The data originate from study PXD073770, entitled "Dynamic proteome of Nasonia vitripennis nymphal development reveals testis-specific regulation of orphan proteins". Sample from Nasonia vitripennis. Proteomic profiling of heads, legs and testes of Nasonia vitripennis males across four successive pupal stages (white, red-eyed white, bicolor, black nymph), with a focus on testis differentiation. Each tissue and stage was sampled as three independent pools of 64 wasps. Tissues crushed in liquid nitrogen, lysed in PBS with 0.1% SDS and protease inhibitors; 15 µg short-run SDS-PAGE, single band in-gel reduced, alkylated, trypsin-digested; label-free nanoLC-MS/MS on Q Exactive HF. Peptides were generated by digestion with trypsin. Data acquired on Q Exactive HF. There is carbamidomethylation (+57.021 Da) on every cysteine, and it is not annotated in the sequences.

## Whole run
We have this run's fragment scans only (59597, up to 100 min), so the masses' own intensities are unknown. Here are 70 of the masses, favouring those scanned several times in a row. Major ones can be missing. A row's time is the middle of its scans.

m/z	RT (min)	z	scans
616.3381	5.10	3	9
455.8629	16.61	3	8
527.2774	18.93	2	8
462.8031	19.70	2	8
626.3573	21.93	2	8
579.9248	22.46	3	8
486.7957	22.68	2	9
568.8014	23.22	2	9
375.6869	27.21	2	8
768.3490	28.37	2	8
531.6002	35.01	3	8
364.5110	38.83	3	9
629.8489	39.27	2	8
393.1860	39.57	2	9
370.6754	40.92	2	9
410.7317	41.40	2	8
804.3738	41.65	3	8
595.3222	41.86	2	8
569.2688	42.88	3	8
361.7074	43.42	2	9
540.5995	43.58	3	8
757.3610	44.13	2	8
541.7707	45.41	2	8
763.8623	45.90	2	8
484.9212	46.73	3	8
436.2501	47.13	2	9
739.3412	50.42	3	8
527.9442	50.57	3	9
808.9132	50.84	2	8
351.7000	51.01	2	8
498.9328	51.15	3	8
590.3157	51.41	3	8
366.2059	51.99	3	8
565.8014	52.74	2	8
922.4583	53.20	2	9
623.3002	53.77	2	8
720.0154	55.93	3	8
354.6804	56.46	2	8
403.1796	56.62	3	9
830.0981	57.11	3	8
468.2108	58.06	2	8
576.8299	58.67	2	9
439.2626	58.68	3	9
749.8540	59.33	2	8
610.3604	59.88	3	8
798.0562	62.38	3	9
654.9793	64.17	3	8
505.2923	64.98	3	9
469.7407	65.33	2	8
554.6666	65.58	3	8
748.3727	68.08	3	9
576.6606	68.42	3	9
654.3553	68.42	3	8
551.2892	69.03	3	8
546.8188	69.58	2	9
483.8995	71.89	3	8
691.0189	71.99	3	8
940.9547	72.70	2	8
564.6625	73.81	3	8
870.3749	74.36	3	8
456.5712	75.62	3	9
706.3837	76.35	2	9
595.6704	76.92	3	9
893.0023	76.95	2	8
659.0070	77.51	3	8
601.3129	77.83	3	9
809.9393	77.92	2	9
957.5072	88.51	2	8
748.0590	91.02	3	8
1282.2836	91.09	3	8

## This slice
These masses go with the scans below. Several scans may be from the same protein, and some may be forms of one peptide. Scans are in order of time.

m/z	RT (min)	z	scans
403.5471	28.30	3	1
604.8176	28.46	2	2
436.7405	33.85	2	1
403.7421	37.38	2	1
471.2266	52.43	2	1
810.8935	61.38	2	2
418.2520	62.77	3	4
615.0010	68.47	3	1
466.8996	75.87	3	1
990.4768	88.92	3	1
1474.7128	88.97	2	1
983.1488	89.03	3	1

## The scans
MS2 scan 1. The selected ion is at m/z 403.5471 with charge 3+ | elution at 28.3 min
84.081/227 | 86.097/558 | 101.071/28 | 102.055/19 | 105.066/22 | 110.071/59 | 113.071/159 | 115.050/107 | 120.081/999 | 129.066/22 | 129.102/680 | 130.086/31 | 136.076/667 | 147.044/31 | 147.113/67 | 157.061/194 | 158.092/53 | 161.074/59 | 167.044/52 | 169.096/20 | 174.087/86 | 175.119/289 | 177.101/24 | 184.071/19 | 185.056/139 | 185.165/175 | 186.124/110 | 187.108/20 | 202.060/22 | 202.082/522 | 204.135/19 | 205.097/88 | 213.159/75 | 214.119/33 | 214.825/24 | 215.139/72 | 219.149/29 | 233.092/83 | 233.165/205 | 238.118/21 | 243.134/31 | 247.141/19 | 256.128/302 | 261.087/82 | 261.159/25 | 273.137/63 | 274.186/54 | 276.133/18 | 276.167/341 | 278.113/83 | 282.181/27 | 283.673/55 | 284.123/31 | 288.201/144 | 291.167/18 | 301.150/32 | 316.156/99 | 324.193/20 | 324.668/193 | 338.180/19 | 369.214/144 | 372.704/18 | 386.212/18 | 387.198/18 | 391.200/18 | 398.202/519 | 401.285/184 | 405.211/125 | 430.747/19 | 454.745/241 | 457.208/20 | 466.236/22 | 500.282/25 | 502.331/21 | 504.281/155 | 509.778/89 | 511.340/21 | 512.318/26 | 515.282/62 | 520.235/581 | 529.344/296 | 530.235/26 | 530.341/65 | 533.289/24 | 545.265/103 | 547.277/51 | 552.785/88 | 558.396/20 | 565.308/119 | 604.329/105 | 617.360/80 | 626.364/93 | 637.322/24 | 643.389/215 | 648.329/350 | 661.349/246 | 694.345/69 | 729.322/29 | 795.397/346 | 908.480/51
ID: SNVLFKDETR - 99%
Protein: Transferrin (A0A7M7QMN1)
Interpreted peaks:
- Imm-K-NH3, 84.08
- Imm-L/I, 86.10
- Imm-E, 102.06
- Imm-F, 120.08
- y1-NH3+, 158.09
- a2+, 174.09
- y1+, 175.12
- b2-H2O+, 184.07
- b2-NH3+, 185.06
- internal VL-CO, 185.17
- internal NV-CO, 186.12
- b2+, 202.08
- internal VL, 213.16
- internal NV, 214.12
- internal LF-CO, 233.17
- internal LF, 261.16
- y2+, 276.17
- b3-NH3+, 284.12
- b3+, 301.15
- y5-NH3++, 316.16
- y5++, 324.67
- y3-H2O+, 387.20
- y6++, 398.20
- y3+, 405.21
- y7++, 454.75
- y8++, 504.28
- y4+, 520.24
- y9-NH3++, 552.79
- y5+, 648.33
- y6+, 795.40
- y7+, 908.48

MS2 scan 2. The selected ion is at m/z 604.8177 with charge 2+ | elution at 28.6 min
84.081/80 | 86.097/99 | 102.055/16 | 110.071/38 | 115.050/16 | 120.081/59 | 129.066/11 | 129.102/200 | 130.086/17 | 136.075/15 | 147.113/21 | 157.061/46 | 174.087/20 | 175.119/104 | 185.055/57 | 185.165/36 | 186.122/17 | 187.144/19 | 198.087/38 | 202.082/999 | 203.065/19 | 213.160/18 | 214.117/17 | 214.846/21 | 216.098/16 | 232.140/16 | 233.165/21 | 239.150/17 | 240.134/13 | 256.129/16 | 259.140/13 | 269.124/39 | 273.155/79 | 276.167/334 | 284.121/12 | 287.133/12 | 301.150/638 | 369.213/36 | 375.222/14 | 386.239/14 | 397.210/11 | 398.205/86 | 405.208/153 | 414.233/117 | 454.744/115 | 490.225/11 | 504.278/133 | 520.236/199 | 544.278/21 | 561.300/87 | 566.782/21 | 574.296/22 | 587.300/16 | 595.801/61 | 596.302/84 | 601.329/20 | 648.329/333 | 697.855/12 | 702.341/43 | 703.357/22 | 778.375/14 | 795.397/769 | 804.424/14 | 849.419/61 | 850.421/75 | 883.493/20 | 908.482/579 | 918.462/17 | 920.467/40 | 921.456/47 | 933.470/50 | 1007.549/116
The same neutral mass as scan 1, in a different charge state and at about the same time. Recurring here: that scan's y3+, y4+, y5+, y6+, y6++, y7+, y7++ and y8++.
ID: SNVLFKDETR - 99%
Protein: Transferrin (A0A7M7QMN1)
Interpreted peaks:
- Imm-K-NH3, 84.08
- Imm-L/I, 86.10
- Imm-E, 102.06
- Imm-F, 120.08
- a2+, 174.09
- y1+, 175.12
- b2-NH3+, 185.06
- internal VL-CO, 185.17
- internal NV-CO, 186.12
- b2+, 202.08
- internal VL, 213.16
- internal NV, 214.12
- y2-NH3+, 259.14
- a3+, 273.16
- y2+, 276.17
- b3-NH3+, 284.12
- b3+, 301.15
- a4+, 386.24
- b4-NH3+, 397.21
- y6++, 398.21
- y3+, 405.21
- b4+, 414.23
- y7++, 454.74
- y8++, 504.28
- y4+, 520.24
- b5-NH3+, 544.28
- b5+, 561.30
- p-NH3++, 596.30
- y5+, 648.33
- y6-NH3+, 778.38
- y6+, 795.40
- b7+, 804.42
- y7+, 908.48
- b8+, 933.47
- y8+, 1007.55
Likely interfering peptide: AGSAAFQENVGR (2+, m/z 603.80): b2+ 129.07, b3+ 216.10, y2+ 232.14, b4+ 287.13, y5+ 574.30, y7+ 849.42

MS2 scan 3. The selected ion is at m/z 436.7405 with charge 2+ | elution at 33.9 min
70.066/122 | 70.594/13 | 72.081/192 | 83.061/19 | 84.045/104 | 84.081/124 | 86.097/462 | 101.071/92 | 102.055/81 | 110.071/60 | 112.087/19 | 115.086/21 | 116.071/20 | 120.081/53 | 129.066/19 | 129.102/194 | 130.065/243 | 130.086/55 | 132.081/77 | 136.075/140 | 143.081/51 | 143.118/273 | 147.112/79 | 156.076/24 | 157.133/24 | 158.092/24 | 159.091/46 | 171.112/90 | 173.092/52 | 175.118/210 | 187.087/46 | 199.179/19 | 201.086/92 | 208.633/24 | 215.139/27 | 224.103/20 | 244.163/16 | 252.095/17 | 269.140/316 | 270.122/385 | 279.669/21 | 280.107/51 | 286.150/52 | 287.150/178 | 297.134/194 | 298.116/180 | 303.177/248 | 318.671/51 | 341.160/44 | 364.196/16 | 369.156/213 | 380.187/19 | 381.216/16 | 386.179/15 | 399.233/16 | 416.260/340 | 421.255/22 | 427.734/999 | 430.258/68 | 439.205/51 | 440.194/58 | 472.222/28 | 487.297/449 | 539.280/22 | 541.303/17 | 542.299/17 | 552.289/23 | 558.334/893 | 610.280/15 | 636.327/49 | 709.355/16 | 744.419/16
ID: QWAAIQR - 99%
Protein: Transferrin (A0A7M7QMN1)
Interpreted peaks:
- Imm-Q-NH3, 84.05
- Imm-L/I, 86.10
- a1+, 101.07
- Imm-R-NH3, 112.09
- internal AA-CO, 115.09
- internal AA, 143.08
- y1-NH3+, 158.09
- Imm-W, 159.09
- y1+, 175.12
- y5++, 279.67
- y2-NH3+, 286.15
- a2+, 287.15
- b2-H2O+, 297.13
- b2-NH3+, 298.12
- y2+, 303.18
- y6-NH3++, 364.20
- b3-NH3+, 369.16
- b3+, 386.18
- y3-NH3+, 399.23
- y3+, 416.26
- p-H2O++, 427.73
- b4-H2O+, 439.21
- b4-NH3+, 440.19
- y4+, 487.30
- y5-NH3+, 541.30
- b5-H2O+, 552.29
- y5+, 558.33
- y6+, 744.42

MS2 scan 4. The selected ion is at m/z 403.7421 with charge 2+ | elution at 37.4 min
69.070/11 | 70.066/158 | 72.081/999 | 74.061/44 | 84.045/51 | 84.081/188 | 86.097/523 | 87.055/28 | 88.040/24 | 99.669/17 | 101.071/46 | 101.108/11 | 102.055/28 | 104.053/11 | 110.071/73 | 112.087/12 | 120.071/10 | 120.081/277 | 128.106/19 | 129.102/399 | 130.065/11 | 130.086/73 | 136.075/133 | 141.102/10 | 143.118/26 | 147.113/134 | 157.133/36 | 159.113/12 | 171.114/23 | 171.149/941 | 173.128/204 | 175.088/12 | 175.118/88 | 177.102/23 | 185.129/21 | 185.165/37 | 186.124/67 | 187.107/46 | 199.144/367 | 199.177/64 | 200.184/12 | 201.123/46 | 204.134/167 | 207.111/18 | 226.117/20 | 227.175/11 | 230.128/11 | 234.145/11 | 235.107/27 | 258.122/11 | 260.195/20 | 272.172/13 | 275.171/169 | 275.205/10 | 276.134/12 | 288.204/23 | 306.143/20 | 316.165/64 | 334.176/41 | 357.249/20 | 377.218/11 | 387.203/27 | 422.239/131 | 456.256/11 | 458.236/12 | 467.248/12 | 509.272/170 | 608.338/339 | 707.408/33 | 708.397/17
ID: VVVSFAGK - 99%
Protein: Transferrin (A0A7M7QMN1)
Interpreted peaks:
- Imm-V, 72.08
- Imm-K-NH3, 84.08
- Imm-K, 101.11
- Imm-F, 120.08
- y1-H2O+, 129.10
- y1-NH3+, 130.09
- y1+, 147.11
- a2+, 171.15
- y2-H2O+, 186.12
- y2-NH3+, 187.11
- b2+, 199.14
- y2+, 204.13
- internal SF-CO, 207.11
- internal SF, 235.11
- y3+, 275.17
- internal FAG, 276.13
- internal SFA, 306.14
- internal VSF-H2O, 316.17
- internal VSF, 334.18
- y4+, 422.24
- y5+, 509.27
- y6+, 608.34
- y7+, 707.41

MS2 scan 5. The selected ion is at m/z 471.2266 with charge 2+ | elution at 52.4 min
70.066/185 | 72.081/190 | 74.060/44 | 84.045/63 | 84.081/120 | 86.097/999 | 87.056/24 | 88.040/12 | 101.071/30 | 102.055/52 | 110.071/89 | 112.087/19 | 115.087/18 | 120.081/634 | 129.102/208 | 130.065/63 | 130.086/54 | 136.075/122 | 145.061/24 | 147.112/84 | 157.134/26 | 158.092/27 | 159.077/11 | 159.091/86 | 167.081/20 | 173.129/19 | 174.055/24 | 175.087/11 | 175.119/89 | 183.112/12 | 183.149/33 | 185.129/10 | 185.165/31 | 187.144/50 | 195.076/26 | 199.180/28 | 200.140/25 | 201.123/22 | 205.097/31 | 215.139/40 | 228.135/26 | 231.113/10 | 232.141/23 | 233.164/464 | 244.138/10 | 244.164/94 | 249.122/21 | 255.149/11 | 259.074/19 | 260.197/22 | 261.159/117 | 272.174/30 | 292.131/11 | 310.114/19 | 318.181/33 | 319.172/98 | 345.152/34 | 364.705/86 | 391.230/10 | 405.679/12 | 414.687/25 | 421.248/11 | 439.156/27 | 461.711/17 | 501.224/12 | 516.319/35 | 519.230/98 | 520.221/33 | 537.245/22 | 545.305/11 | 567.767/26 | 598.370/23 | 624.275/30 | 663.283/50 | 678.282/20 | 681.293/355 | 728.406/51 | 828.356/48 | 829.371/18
ID: LFGSW(diox)SGR - 90%
Protein: Transferrin (A0A7M7QMN1)
Interpreted peaks:
- Imm-L/I, 86.10
- Imm-R-NH3, 112.09
- Imm-F, 120.08
- internal GS, 145.06
- y1-NH3+, 158.09
- Imm-W, 159.09
- y1+, 175.12
- internal FG, 205.10
- y2+, 232.14
- a2+, 233.16
- b2+, 261.16
- internal FGS, 292.13
- b3+, 318.18
- y3+, 319.17
- y7-H2O++, 405.68
- y7++, 414.69
- y4-H2O+, 519.23
- y4-NH3+, 520.22
- y4+, 537.25
- y5+, 624.28
- y6-H2O+, 663.28
- y6+, 681.29
- y7+, 828.36

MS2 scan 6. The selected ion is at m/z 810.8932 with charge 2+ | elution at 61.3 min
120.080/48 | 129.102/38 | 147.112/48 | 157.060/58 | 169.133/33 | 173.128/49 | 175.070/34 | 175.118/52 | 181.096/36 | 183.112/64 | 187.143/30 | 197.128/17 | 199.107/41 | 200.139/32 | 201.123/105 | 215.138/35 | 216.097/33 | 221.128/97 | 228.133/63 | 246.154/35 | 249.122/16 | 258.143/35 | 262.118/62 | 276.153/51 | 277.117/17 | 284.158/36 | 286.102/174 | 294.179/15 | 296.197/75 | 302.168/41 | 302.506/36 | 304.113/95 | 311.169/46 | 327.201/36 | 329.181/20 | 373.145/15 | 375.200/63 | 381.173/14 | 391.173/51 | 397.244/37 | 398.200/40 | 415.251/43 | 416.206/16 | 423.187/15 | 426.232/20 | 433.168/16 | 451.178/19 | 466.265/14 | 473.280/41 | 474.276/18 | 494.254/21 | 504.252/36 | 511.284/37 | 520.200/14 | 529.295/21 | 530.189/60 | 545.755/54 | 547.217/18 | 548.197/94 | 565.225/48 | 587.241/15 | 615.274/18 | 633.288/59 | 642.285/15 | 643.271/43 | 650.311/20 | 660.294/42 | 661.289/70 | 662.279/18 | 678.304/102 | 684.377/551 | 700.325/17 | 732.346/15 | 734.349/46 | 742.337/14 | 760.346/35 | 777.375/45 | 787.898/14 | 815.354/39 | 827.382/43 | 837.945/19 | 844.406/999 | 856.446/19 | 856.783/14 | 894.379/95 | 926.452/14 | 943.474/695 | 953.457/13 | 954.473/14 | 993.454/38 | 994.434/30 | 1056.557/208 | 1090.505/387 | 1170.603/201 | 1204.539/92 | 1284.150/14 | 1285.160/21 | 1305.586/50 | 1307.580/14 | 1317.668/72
ID: SSEFNLVCPNGGIAR - 99%
Protein: Transferrin (A0A7M7QMN1)
Interpreted peaks:
- Imm-F, 120.08
- b2-H2O+, 157.06
- b2+, 175.07
- y1+, 175.12
- internal NL-CO, 200.14
- internal NL, 228.13
- y2+, 246.15
- internal EF-CO, 249.12
- internal FN, 262.12
- internal EF, 277.12
- b3-H2O+, 286.10
- b3+, 304.11
- internal NLV, 327.20
- internal FNL, 375.20
- a4+, 423.19
- b4-H2O+, 433.17
- b4+, 451.18
- y5+, 473.28
- b5-H2O+, 547.22
- b5-NH3+, 548.20
- b5+, 565.23
- a6+, 650.31
- b6-H2O+, 660.29
- b6+, 678.30
- y7+, 684.38
- b7-NH3+, 760.35
- b7+, 777.38
- y8-NH3+, 827.38
- y8+, 844.41
- y9-NH3+, 926.45
- y9+, 943.47
- y10+, 1056.56
- y11+, 1170.60
- y12+, 1317.67

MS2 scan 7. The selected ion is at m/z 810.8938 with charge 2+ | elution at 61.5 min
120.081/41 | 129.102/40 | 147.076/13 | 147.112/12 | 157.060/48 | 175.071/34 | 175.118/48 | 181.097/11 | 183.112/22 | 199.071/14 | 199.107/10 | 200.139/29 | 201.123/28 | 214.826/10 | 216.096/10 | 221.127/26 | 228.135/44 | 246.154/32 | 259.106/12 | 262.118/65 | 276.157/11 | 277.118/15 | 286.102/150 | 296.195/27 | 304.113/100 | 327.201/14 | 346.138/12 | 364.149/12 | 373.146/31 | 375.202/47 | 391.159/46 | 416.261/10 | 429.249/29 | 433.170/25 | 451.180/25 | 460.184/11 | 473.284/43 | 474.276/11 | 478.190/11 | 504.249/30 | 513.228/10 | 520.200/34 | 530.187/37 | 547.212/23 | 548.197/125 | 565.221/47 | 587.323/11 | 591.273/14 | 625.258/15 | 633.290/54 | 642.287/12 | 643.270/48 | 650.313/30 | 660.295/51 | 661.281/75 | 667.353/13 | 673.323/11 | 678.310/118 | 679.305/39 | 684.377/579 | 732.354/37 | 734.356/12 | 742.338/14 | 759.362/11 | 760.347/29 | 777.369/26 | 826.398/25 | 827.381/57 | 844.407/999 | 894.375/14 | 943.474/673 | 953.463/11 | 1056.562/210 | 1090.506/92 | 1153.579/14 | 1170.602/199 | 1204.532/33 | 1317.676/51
The same precursor as scan 6 and at about the same time. Shared peaks include scan 6's y2+, y5+, y7+, y8+, y9+, y10+, y11+ and y12+.
ID: SSEFNLVCPNGGIAR - 99%
Protein: Transferrin (A0A7M7QMN1)
Interpreted peaks:
- Imm-F, 120.08
- a2+, 147.08
- b2-H2O+, 157.06
- b2+, 175.07
- y1+, 175.12
- internal NL-CO, 200.14
- internal NL, 228.14
- y2+, 246.15
- internal EF-H2O, 259.11
- internal FN, 262.12
- internal EF, 277.12
- b3-H2O+, 286.10
- b3+, 304.11
- internal NLV, 327.20
- internal SEF-H2O, 346.14
- internal SEF, 364.15
- internal EFN-H2O, 373.15
- internal FNL, 375.20
- internal EFN, 391.16
- y4+, 416.26
- b4-H2O+, 433.17
- b4+, 451.18
- y5+, 473.28
- internal SEFN, 478.19
- b5-H2O+, 547.21
- b5-NH3+, 548.20
- b5+, 565.22
- y6+, 587.32
- a6+, 650.31
- b6-H2O+, 660.30
- b6-NH3+, 661.28
- y7-NH3+, 667.35
- b6+, 678.31
- y7+, 684.38
- b7-H2O+, 759.36
- b7-NH3+, 760.35
- b7+, 777.37
- y8-NH3+, 827.38
- y8+, 844.41
- y9+, 943.47
- y10+, 1056.56
- y11-NH3+, 1153.58
- y11+, 1170.60
- y12+, 1317.68

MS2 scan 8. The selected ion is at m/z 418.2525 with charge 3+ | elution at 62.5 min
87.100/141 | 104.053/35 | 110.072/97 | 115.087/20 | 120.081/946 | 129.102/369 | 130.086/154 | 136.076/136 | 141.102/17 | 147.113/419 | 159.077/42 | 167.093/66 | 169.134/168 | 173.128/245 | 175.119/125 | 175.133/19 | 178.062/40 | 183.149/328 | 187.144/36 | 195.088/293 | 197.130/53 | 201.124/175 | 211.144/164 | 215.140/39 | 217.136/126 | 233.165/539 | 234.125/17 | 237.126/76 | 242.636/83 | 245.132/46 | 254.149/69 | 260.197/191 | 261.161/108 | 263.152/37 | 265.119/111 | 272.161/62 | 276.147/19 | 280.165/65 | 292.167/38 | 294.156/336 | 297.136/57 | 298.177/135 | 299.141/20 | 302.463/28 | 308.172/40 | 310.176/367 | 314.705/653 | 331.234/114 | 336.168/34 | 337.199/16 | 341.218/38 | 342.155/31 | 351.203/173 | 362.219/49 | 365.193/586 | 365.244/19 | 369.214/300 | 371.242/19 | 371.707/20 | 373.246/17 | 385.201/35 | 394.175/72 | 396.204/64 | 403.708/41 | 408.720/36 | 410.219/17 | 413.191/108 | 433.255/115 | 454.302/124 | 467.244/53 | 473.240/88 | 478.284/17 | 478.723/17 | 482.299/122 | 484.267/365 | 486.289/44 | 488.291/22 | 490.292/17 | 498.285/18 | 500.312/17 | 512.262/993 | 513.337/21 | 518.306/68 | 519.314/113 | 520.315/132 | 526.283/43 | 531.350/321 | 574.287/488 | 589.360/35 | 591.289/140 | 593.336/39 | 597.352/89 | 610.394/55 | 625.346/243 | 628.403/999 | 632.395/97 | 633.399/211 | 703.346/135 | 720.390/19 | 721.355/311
ID: GHVAFIPLSALK - 99%
Protein: Transferrin (A0A7M7QMN1)
Interpreted peaks:
- Imm-H, 110.07
- Imm-F, 120.08
- y1-H2O+, 129.10
- y1-NH3+, 130.09
- y1+, 147.11
- internal SA, 159.08
- a2+, 167.09
- internal IP-CO, 183.15
- b2+, 195.09
- y4-NH3++, 201.12
- internal IP, 211.14
- internal FI-CO, 233.17
- internal LSA-H2O, 254.15
- y2+, 260.20
- internal FI, 261.16
- internal LSA, 272.16
- b3-H2O+, 276.15
- internal PLS-H2O, 280.17
- b3+, 294.16
- internal PLS, 298.18
- internal HVA, 308.17
- y6++, 314.71
- y3+, 331.23
- a4+, 337.20
- b4+, 365.19
- internal PLSA, 369.21
- internal PLSAL, 482.30
- a5+, 484.27
- b5+, 512.26
- y5-H2O+, 513.34
- y5+, 531.35
- y11-H2O++, 589.36
- a6+, 597.35
- y6-H2O+, 610.39
- b6+, 625.35
- y6+, 628.40

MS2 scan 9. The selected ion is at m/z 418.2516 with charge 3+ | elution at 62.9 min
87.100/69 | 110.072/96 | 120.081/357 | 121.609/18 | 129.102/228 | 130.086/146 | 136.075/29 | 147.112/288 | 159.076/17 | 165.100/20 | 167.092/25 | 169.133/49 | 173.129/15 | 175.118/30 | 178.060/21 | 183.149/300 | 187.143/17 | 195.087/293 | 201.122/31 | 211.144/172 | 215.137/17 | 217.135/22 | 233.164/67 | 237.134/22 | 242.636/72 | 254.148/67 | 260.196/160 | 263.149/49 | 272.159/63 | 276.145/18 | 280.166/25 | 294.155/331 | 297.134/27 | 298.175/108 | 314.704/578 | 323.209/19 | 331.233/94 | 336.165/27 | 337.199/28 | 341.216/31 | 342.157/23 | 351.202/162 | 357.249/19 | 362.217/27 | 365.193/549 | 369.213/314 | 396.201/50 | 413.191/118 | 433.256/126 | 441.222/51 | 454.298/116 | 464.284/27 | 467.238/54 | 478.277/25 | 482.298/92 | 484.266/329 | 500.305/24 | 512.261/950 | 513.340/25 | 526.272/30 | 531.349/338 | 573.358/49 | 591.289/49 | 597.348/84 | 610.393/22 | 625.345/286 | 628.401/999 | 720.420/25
Same precursor as scan 8 and at about the same time. Shared peaks include that scan's b5+, b6+, y1+, y2+, y3+, y5+, y6+ and y6++.
ID: GHVAFIPLSALK - 99%
Protein: Transferrin (A0A7M7QMN1)
Interpreted peaks:
- Imm-H, 110.07
- Imm-F, 120.08
- y1-H2O+, 129.10
- y1-NH3+, 130.09
- y1+, 147.11
- internal SA, 159.08
- a2+, 167.09
- internal IP-CO, 183.15
- b2+, 195.09
- y4-NH3++, 201.12
- internal IP, 211.14
- internal HV, 237.13
- internal LSA-H2O, 254.15
- y2+, 260.20
- internal LSA, 272.16
- b3-H2O+, 276.15
- internal PLS-H2O, 280.17
- b3+, 294.16
- internal PLS, 298.18
- y6++, 314.70
- y3+, 331.23
- a4+, 337.20
- b4+, 365.19
- internal PLSA, 369.21
- internal PLSAL, 482.30
- a5+, 484.27
- b5+, 512.26
- y5-H2O+, 513.34
- y5+, 531.35
- a6+, 597.35
- y6-H2O+, 610.39
- b6+, 625.35
- y6+, 628.40

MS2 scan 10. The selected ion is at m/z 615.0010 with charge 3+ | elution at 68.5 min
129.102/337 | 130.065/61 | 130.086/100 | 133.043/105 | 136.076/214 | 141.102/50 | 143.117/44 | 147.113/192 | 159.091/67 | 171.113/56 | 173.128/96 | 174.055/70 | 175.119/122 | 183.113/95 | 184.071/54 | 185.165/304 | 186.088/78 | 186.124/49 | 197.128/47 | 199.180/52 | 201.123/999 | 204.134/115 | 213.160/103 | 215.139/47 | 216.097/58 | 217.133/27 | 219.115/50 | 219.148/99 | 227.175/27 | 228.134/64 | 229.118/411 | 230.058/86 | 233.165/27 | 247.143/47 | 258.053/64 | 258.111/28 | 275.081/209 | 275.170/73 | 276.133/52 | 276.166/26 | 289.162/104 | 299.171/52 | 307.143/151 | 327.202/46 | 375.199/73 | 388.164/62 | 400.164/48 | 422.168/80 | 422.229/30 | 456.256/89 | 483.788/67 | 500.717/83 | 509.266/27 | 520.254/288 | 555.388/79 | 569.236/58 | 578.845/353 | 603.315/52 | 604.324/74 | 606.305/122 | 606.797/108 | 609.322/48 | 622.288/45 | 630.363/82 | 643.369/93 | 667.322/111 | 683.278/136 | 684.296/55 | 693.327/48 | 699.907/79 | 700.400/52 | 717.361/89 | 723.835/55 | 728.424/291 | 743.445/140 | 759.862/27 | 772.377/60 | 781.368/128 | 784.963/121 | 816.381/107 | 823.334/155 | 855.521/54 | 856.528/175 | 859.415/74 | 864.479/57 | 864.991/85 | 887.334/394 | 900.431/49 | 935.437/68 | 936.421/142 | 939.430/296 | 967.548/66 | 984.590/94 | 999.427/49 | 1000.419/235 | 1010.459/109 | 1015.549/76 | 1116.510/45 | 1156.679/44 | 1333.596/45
Compared with scan 4, this peptide measures about 1036.51 Da heavier. Recurring here: that scan's y1+, y2+, y3+ and y5+.
ID: CNLGLEPPRVVVSFAGK - 99%
Protein: Transferrin (A0A7M7QMN1)
Interpreted peaks:
- y1-H2O+, 129.10
- y1-NH3+, 130.09
- a1+, 133.04
- y1+, 147.11
- y2-H2O+, 186.12
- y2+, 204.13
- b2-NH3+, 258.05
- b2+, 275.08
- y3+, 275.17
- b3+, 388.16
- y5+, 509.27
- y11++, 578.85
- p-NH3+++, 609.32
- y12++, 643.37
- y13++, 699.91
- y14++, 728.42
- y15++, 784.96
- y11+, 1156.68
Likely interfering peptide: DILGM(ox)NFDCK (2+, m/z 614.77): b2+ 229.12, y2+ 307.14, y3+ 422.17, y4+ 569.24, y5+ 683.28, y7+ 887.33, y8+ 1000.42

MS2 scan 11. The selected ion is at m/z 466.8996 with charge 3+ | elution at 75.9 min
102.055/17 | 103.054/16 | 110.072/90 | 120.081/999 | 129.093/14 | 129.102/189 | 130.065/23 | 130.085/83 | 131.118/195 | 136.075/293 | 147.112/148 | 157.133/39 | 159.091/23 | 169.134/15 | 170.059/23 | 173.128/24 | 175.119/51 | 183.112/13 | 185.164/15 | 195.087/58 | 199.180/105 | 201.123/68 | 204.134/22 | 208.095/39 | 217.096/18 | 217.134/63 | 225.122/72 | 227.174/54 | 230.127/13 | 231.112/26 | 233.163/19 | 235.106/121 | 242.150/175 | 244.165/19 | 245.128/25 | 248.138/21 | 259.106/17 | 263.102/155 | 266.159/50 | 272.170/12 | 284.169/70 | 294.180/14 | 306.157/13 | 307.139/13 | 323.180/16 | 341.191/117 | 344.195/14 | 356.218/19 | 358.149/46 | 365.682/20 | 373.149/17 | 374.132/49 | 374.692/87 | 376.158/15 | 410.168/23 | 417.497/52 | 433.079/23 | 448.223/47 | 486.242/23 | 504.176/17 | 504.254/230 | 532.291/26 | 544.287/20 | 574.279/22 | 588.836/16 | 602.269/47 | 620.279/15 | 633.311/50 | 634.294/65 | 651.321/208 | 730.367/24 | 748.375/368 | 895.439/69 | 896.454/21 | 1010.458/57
ID: LQFDFPFYGHK - 99%
Protein: Plexin domain-containing protein 2 (A0A7M7J190)
Interpreted peaks:
- Imm-H, 110.07
- Imm-F, 120.08
- y1-H2O+, 129.10
- y1-NH3+, 130.09
- Imm-Y, 136.08
- y1+, 147.11
- internal GH, 195.09
- internal FP-CO, 217.13
- b2-NH3+, 225.12
- internal FD-CO, 235.11
- b2+, 242.15
- internal FP, 245.13
- internal FD, 263.10
- y2-H2O+, 266.16
- y2+, 284.17
- y3-H2O+, 323.18
- y3+, 341.19
- internal YGH, 358.15
- y6++, 374.69
- internal FDF, 410.17
- y7++, 448.22
- b4-H2O+, 486.24
- b4+, 504.25
- internal PFYGH, 602.27
- b5-H2O+, 633.31
- b5-NH3+, 634.29
- b5+, 651.32
- b6-H2O+, 730.37
- b6+, 748.38
- b7+, 895.44
- y8+, 1010.46

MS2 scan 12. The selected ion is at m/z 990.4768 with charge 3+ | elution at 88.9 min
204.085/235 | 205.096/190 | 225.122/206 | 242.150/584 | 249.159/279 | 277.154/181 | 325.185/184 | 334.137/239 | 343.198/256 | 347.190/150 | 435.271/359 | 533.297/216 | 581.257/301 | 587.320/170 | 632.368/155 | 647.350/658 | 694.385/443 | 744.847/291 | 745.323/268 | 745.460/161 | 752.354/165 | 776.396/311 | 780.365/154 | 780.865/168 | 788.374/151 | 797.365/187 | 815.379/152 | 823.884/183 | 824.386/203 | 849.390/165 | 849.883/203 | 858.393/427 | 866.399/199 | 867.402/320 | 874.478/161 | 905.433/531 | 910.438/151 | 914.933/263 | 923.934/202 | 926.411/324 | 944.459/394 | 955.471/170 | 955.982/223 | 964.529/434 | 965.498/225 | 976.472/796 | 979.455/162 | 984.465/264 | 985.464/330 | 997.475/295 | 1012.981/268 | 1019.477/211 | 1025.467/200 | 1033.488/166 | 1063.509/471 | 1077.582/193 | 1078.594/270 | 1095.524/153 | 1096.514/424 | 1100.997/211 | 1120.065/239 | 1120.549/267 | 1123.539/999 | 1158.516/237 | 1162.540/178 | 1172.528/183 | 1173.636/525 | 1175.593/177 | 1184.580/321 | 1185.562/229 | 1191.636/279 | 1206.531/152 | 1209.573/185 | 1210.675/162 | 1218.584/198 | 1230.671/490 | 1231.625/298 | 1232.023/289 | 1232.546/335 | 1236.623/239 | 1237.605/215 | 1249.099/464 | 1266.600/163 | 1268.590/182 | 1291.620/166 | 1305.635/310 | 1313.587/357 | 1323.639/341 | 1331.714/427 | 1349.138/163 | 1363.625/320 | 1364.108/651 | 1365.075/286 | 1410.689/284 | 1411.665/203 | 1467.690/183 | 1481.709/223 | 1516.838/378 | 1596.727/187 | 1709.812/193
ID: none found

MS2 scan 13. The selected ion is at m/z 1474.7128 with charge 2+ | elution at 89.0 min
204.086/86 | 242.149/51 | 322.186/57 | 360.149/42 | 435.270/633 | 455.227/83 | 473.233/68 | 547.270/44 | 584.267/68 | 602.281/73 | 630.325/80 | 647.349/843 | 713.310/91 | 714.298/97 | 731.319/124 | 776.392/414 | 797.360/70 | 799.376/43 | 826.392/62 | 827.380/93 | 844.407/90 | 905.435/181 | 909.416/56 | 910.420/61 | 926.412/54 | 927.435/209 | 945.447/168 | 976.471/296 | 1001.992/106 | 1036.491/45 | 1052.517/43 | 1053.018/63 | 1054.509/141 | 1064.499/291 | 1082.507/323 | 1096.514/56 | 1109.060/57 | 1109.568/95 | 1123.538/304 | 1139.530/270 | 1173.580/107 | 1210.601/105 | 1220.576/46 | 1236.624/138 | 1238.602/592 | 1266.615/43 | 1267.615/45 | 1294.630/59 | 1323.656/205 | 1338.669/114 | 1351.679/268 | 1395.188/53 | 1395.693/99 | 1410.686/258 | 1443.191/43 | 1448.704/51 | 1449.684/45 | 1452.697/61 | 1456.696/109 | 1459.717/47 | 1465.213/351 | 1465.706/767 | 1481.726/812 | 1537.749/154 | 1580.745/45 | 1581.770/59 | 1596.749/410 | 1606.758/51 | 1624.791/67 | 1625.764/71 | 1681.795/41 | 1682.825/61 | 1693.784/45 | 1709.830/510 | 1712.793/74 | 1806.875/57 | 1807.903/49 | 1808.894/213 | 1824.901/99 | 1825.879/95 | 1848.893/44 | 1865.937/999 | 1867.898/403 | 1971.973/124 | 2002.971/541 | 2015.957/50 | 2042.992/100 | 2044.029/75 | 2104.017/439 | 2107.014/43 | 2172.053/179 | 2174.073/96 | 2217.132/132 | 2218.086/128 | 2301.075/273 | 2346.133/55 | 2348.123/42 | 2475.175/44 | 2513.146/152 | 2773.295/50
ID: SANSLEELTHGVLDASSLFAEEPDLFR picked at isotope +1 - 99%
Protein: Transferrin (A0A7M7QMN1)
Interpreted peaks:
- y2+, 322.19
- b4+, 360.15
- y3+, 435.27
- b5-H2O+, 455.23
- b5+, 473.23
- b6-H2O+, 584.27
- b6+, 602.28
- y5-NH3+, 630.33
- y5+, 647.35
- b7-H2O+, 713.31
- b7-NH3+, 714.30
- b7+, 731.32
- y6+, 776.39
- b8-H2O+, 826.39
- b8-NH3+, 827.38
- b8+, 844.41
- y7+, 905.44
- b9-H2O+, 927.44
- b9+, 945.45
- y8+, 976.47
- y18++, 1001.99
- y19++, 1052.52
- y19++ iso1, 1053.02
- a10+, 1054.51
- b10-H2O+, 1064.50
- b10+, 1082.51
- y20++, 1109.06
- y20++ iso1, 1109.57
- y9+, 1123.54
- b11+, 1139.53
- y21++, 1173.58
- a12+, 1210.60
- b12-H2O+, 1220.58
- y10+, 1236.62
- b12+, 1238.60
- y23++, 1294.63
- y11+, 1323.66
- b13+, 1351.68
- y25++, 1395.19
- y25++ iso1, 1395.69
- y12+, 1410.69
- b14-H2O+, 1448.70
- b14-NH3+, 1449.68
- p-H2O++, 1465.21
- p-NH3++, 1465.71
- y13+, 1481.73
- b15+, 1537.75
- y14+, 1596.75
- b16-H2O+, 1606.76
- b16+, 1624.79
- b17-H2O+, 1693.78
- y15+, 1709.83
- b18-H2O+, 1806.88
- y16+, 1808.89
- b18+, 1824.90
- y17-NH3+, 1848.89
- y17+, 1865.94
- b19+, 1971.97
- y18+, 2002.97
- b20+, 2042.99
- y19+, 2104.02
- b21+, 2172.05
- y20+, 2217.13
- b22+, 2301.08
- y21+, 2346.13
- y22+, 2475.18
- b24+, 2513.15
- b26+, 2773.30

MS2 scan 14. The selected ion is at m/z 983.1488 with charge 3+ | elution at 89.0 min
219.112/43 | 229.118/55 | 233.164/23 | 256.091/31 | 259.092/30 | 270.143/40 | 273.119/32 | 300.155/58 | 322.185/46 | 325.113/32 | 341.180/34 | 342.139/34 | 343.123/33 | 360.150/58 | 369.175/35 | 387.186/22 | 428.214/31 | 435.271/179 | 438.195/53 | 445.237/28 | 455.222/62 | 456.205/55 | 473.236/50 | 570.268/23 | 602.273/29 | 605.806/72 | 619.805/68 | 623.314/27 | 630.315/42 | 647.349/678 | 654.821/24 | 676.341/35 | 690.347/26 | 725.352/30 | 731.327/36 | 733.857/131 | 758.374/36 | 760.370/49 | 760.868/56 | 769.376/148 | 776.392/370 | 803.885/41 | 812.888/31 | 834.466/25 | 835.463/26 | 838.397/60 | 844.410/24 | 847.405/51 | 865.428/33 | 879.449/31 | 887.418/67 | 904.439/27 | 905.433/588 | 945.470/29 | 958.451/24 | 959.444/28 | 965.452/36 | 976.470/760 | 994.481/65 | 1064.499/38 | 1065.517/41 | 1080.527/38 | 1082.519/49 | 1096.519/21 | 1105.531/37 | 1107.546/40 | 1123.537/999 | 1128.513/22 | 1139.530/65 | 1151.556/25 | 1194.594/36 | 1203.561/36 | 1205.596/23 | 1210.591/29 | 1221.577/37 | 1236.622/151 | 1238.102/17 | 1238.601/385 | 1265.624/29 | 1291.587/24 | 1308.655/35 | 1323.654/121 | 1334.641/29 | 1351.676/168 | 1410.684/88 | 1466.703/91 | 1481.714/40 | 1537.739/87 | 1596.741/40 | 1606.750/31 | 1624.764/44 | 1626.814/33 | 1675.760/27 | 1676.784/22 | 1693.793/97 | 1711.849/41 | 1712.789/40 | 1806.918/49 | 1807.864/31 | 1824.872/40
ID: SANSLEELTHGVLDASSLFAEEPDLFR - 99%
Protein: Transferrin (A0A7M7QMN1)
Interpreted peaks:
- internal FA, 219.11
- internal LD, 229.12
- b3-NH3+, 256.09
- internal EE, 259.09
- b3+, 273.12
- internal LDA, 300.16
- y2+, 322.19
- b4-H2O+, 342.14
- b4-NH3+, 343.12
- b4+, 360.15
- internal LDAS, 387.19
- y3+, 435.27
- a5+, 445.24
- b5-H2O+, 455.22
- b5-NH3+, 456.21
- b5+, 473.24
- b11++, 570.27
- b6+, 602.27
- b12++, 619.81
- y5-NH3+, 630.32
- y5+, 647.35
- b13++, 676.34
- b14-NH3++, 725.35
- b7+, 731.33
- b14++, 733.86
- y6-H2O+, 758.37
- b15-H2O++, 760.37
- b15-NH3++, 760.87
- b15++, 769.38
- y6+, 776.39
- b16-H2O++, 803.89
- b16++, 812.89
- b8+, 844.41
- b17-H2O++, 847.41
- y7-H2O+, 887.42
- b18-NH3++, 904.44
- y7+, 905.43
- y8-H2O+, 958.45
- y8-NH3+, 959.44
- y8+, 976.47
- b10-H2O+, 1064.50
- b10+, 1082.52
- y9-H2O+, 1105.53
- y9+, 1123.54
- b11+, 1139.53
- b12-NH3+, 1221.58
- y10+, 1236.62
- y22++, 1238.10
- b12+, 1238.60
- y11+, 1323.65
- b13-NH3+, 1334.64
- b13+, 1351.68
- y12+, 1410.68
- b14+, 1466.70
- y13+, 1481.71
- b15+, 1537.74
- y14+, 1596.74
- b16-H2O+, 1606.75
- b16+, 1624.76
- b17-H2O+, 1693.79
- b18-NH3+, 1807.86
- b18+, 1824.87

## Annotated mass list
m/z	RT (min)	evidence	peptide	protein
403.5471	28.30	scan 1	SNVLFKDETR	Transferrin (A0A7M7QMN1)
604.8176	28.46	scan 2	SNVLFKDETR	Transferrin (A0A7M7QMN1)
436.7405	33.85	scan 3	QWAAIQR	Transferrin (A0A7M7QMN1)
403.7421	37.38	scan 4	VVVSFAGK	Transferrin (A0A7M7QMN1)
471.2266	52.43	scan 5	LFGSW(diox)SGR	Transferrin (A0A7M7QMN1)
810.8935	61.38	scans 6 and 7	SSEFNLVCPNGGIAR	Transferrin (A0A7M7QMN1)
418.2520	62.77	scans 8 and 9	GHVAFIPLSALK	Transferrin (A0A7M7QMN1)
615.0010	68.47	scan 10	CNLGLEPPRVVVSFAGK	Transferrin (A0A7M7QMN1)
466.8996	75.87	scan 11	LQFDFPFYGHK	Plexin domain-containing protein 2 (A0A7M7J190)
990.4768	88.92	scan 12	unknown	-
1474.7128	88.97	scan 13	SANSLEELTHGVLDASSLFAEEPDLFR picked at isotope +1	Transferrin (A0A7M7QMN1)
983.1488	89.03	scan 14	SANSLEELTHGVLDASSLFAEEPDLFR	Transferrin (A0A7M7QMN1)

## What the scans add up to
- Scans 1, 2, 3, 4, 5, 6, 7, 8, 9, 10, 13 and 14: 8 peptides of Transferrin (A0A7M7QMN1). These scans cover residues 599-610, 618-632, 639-700 and 714-720 of its 724 residues.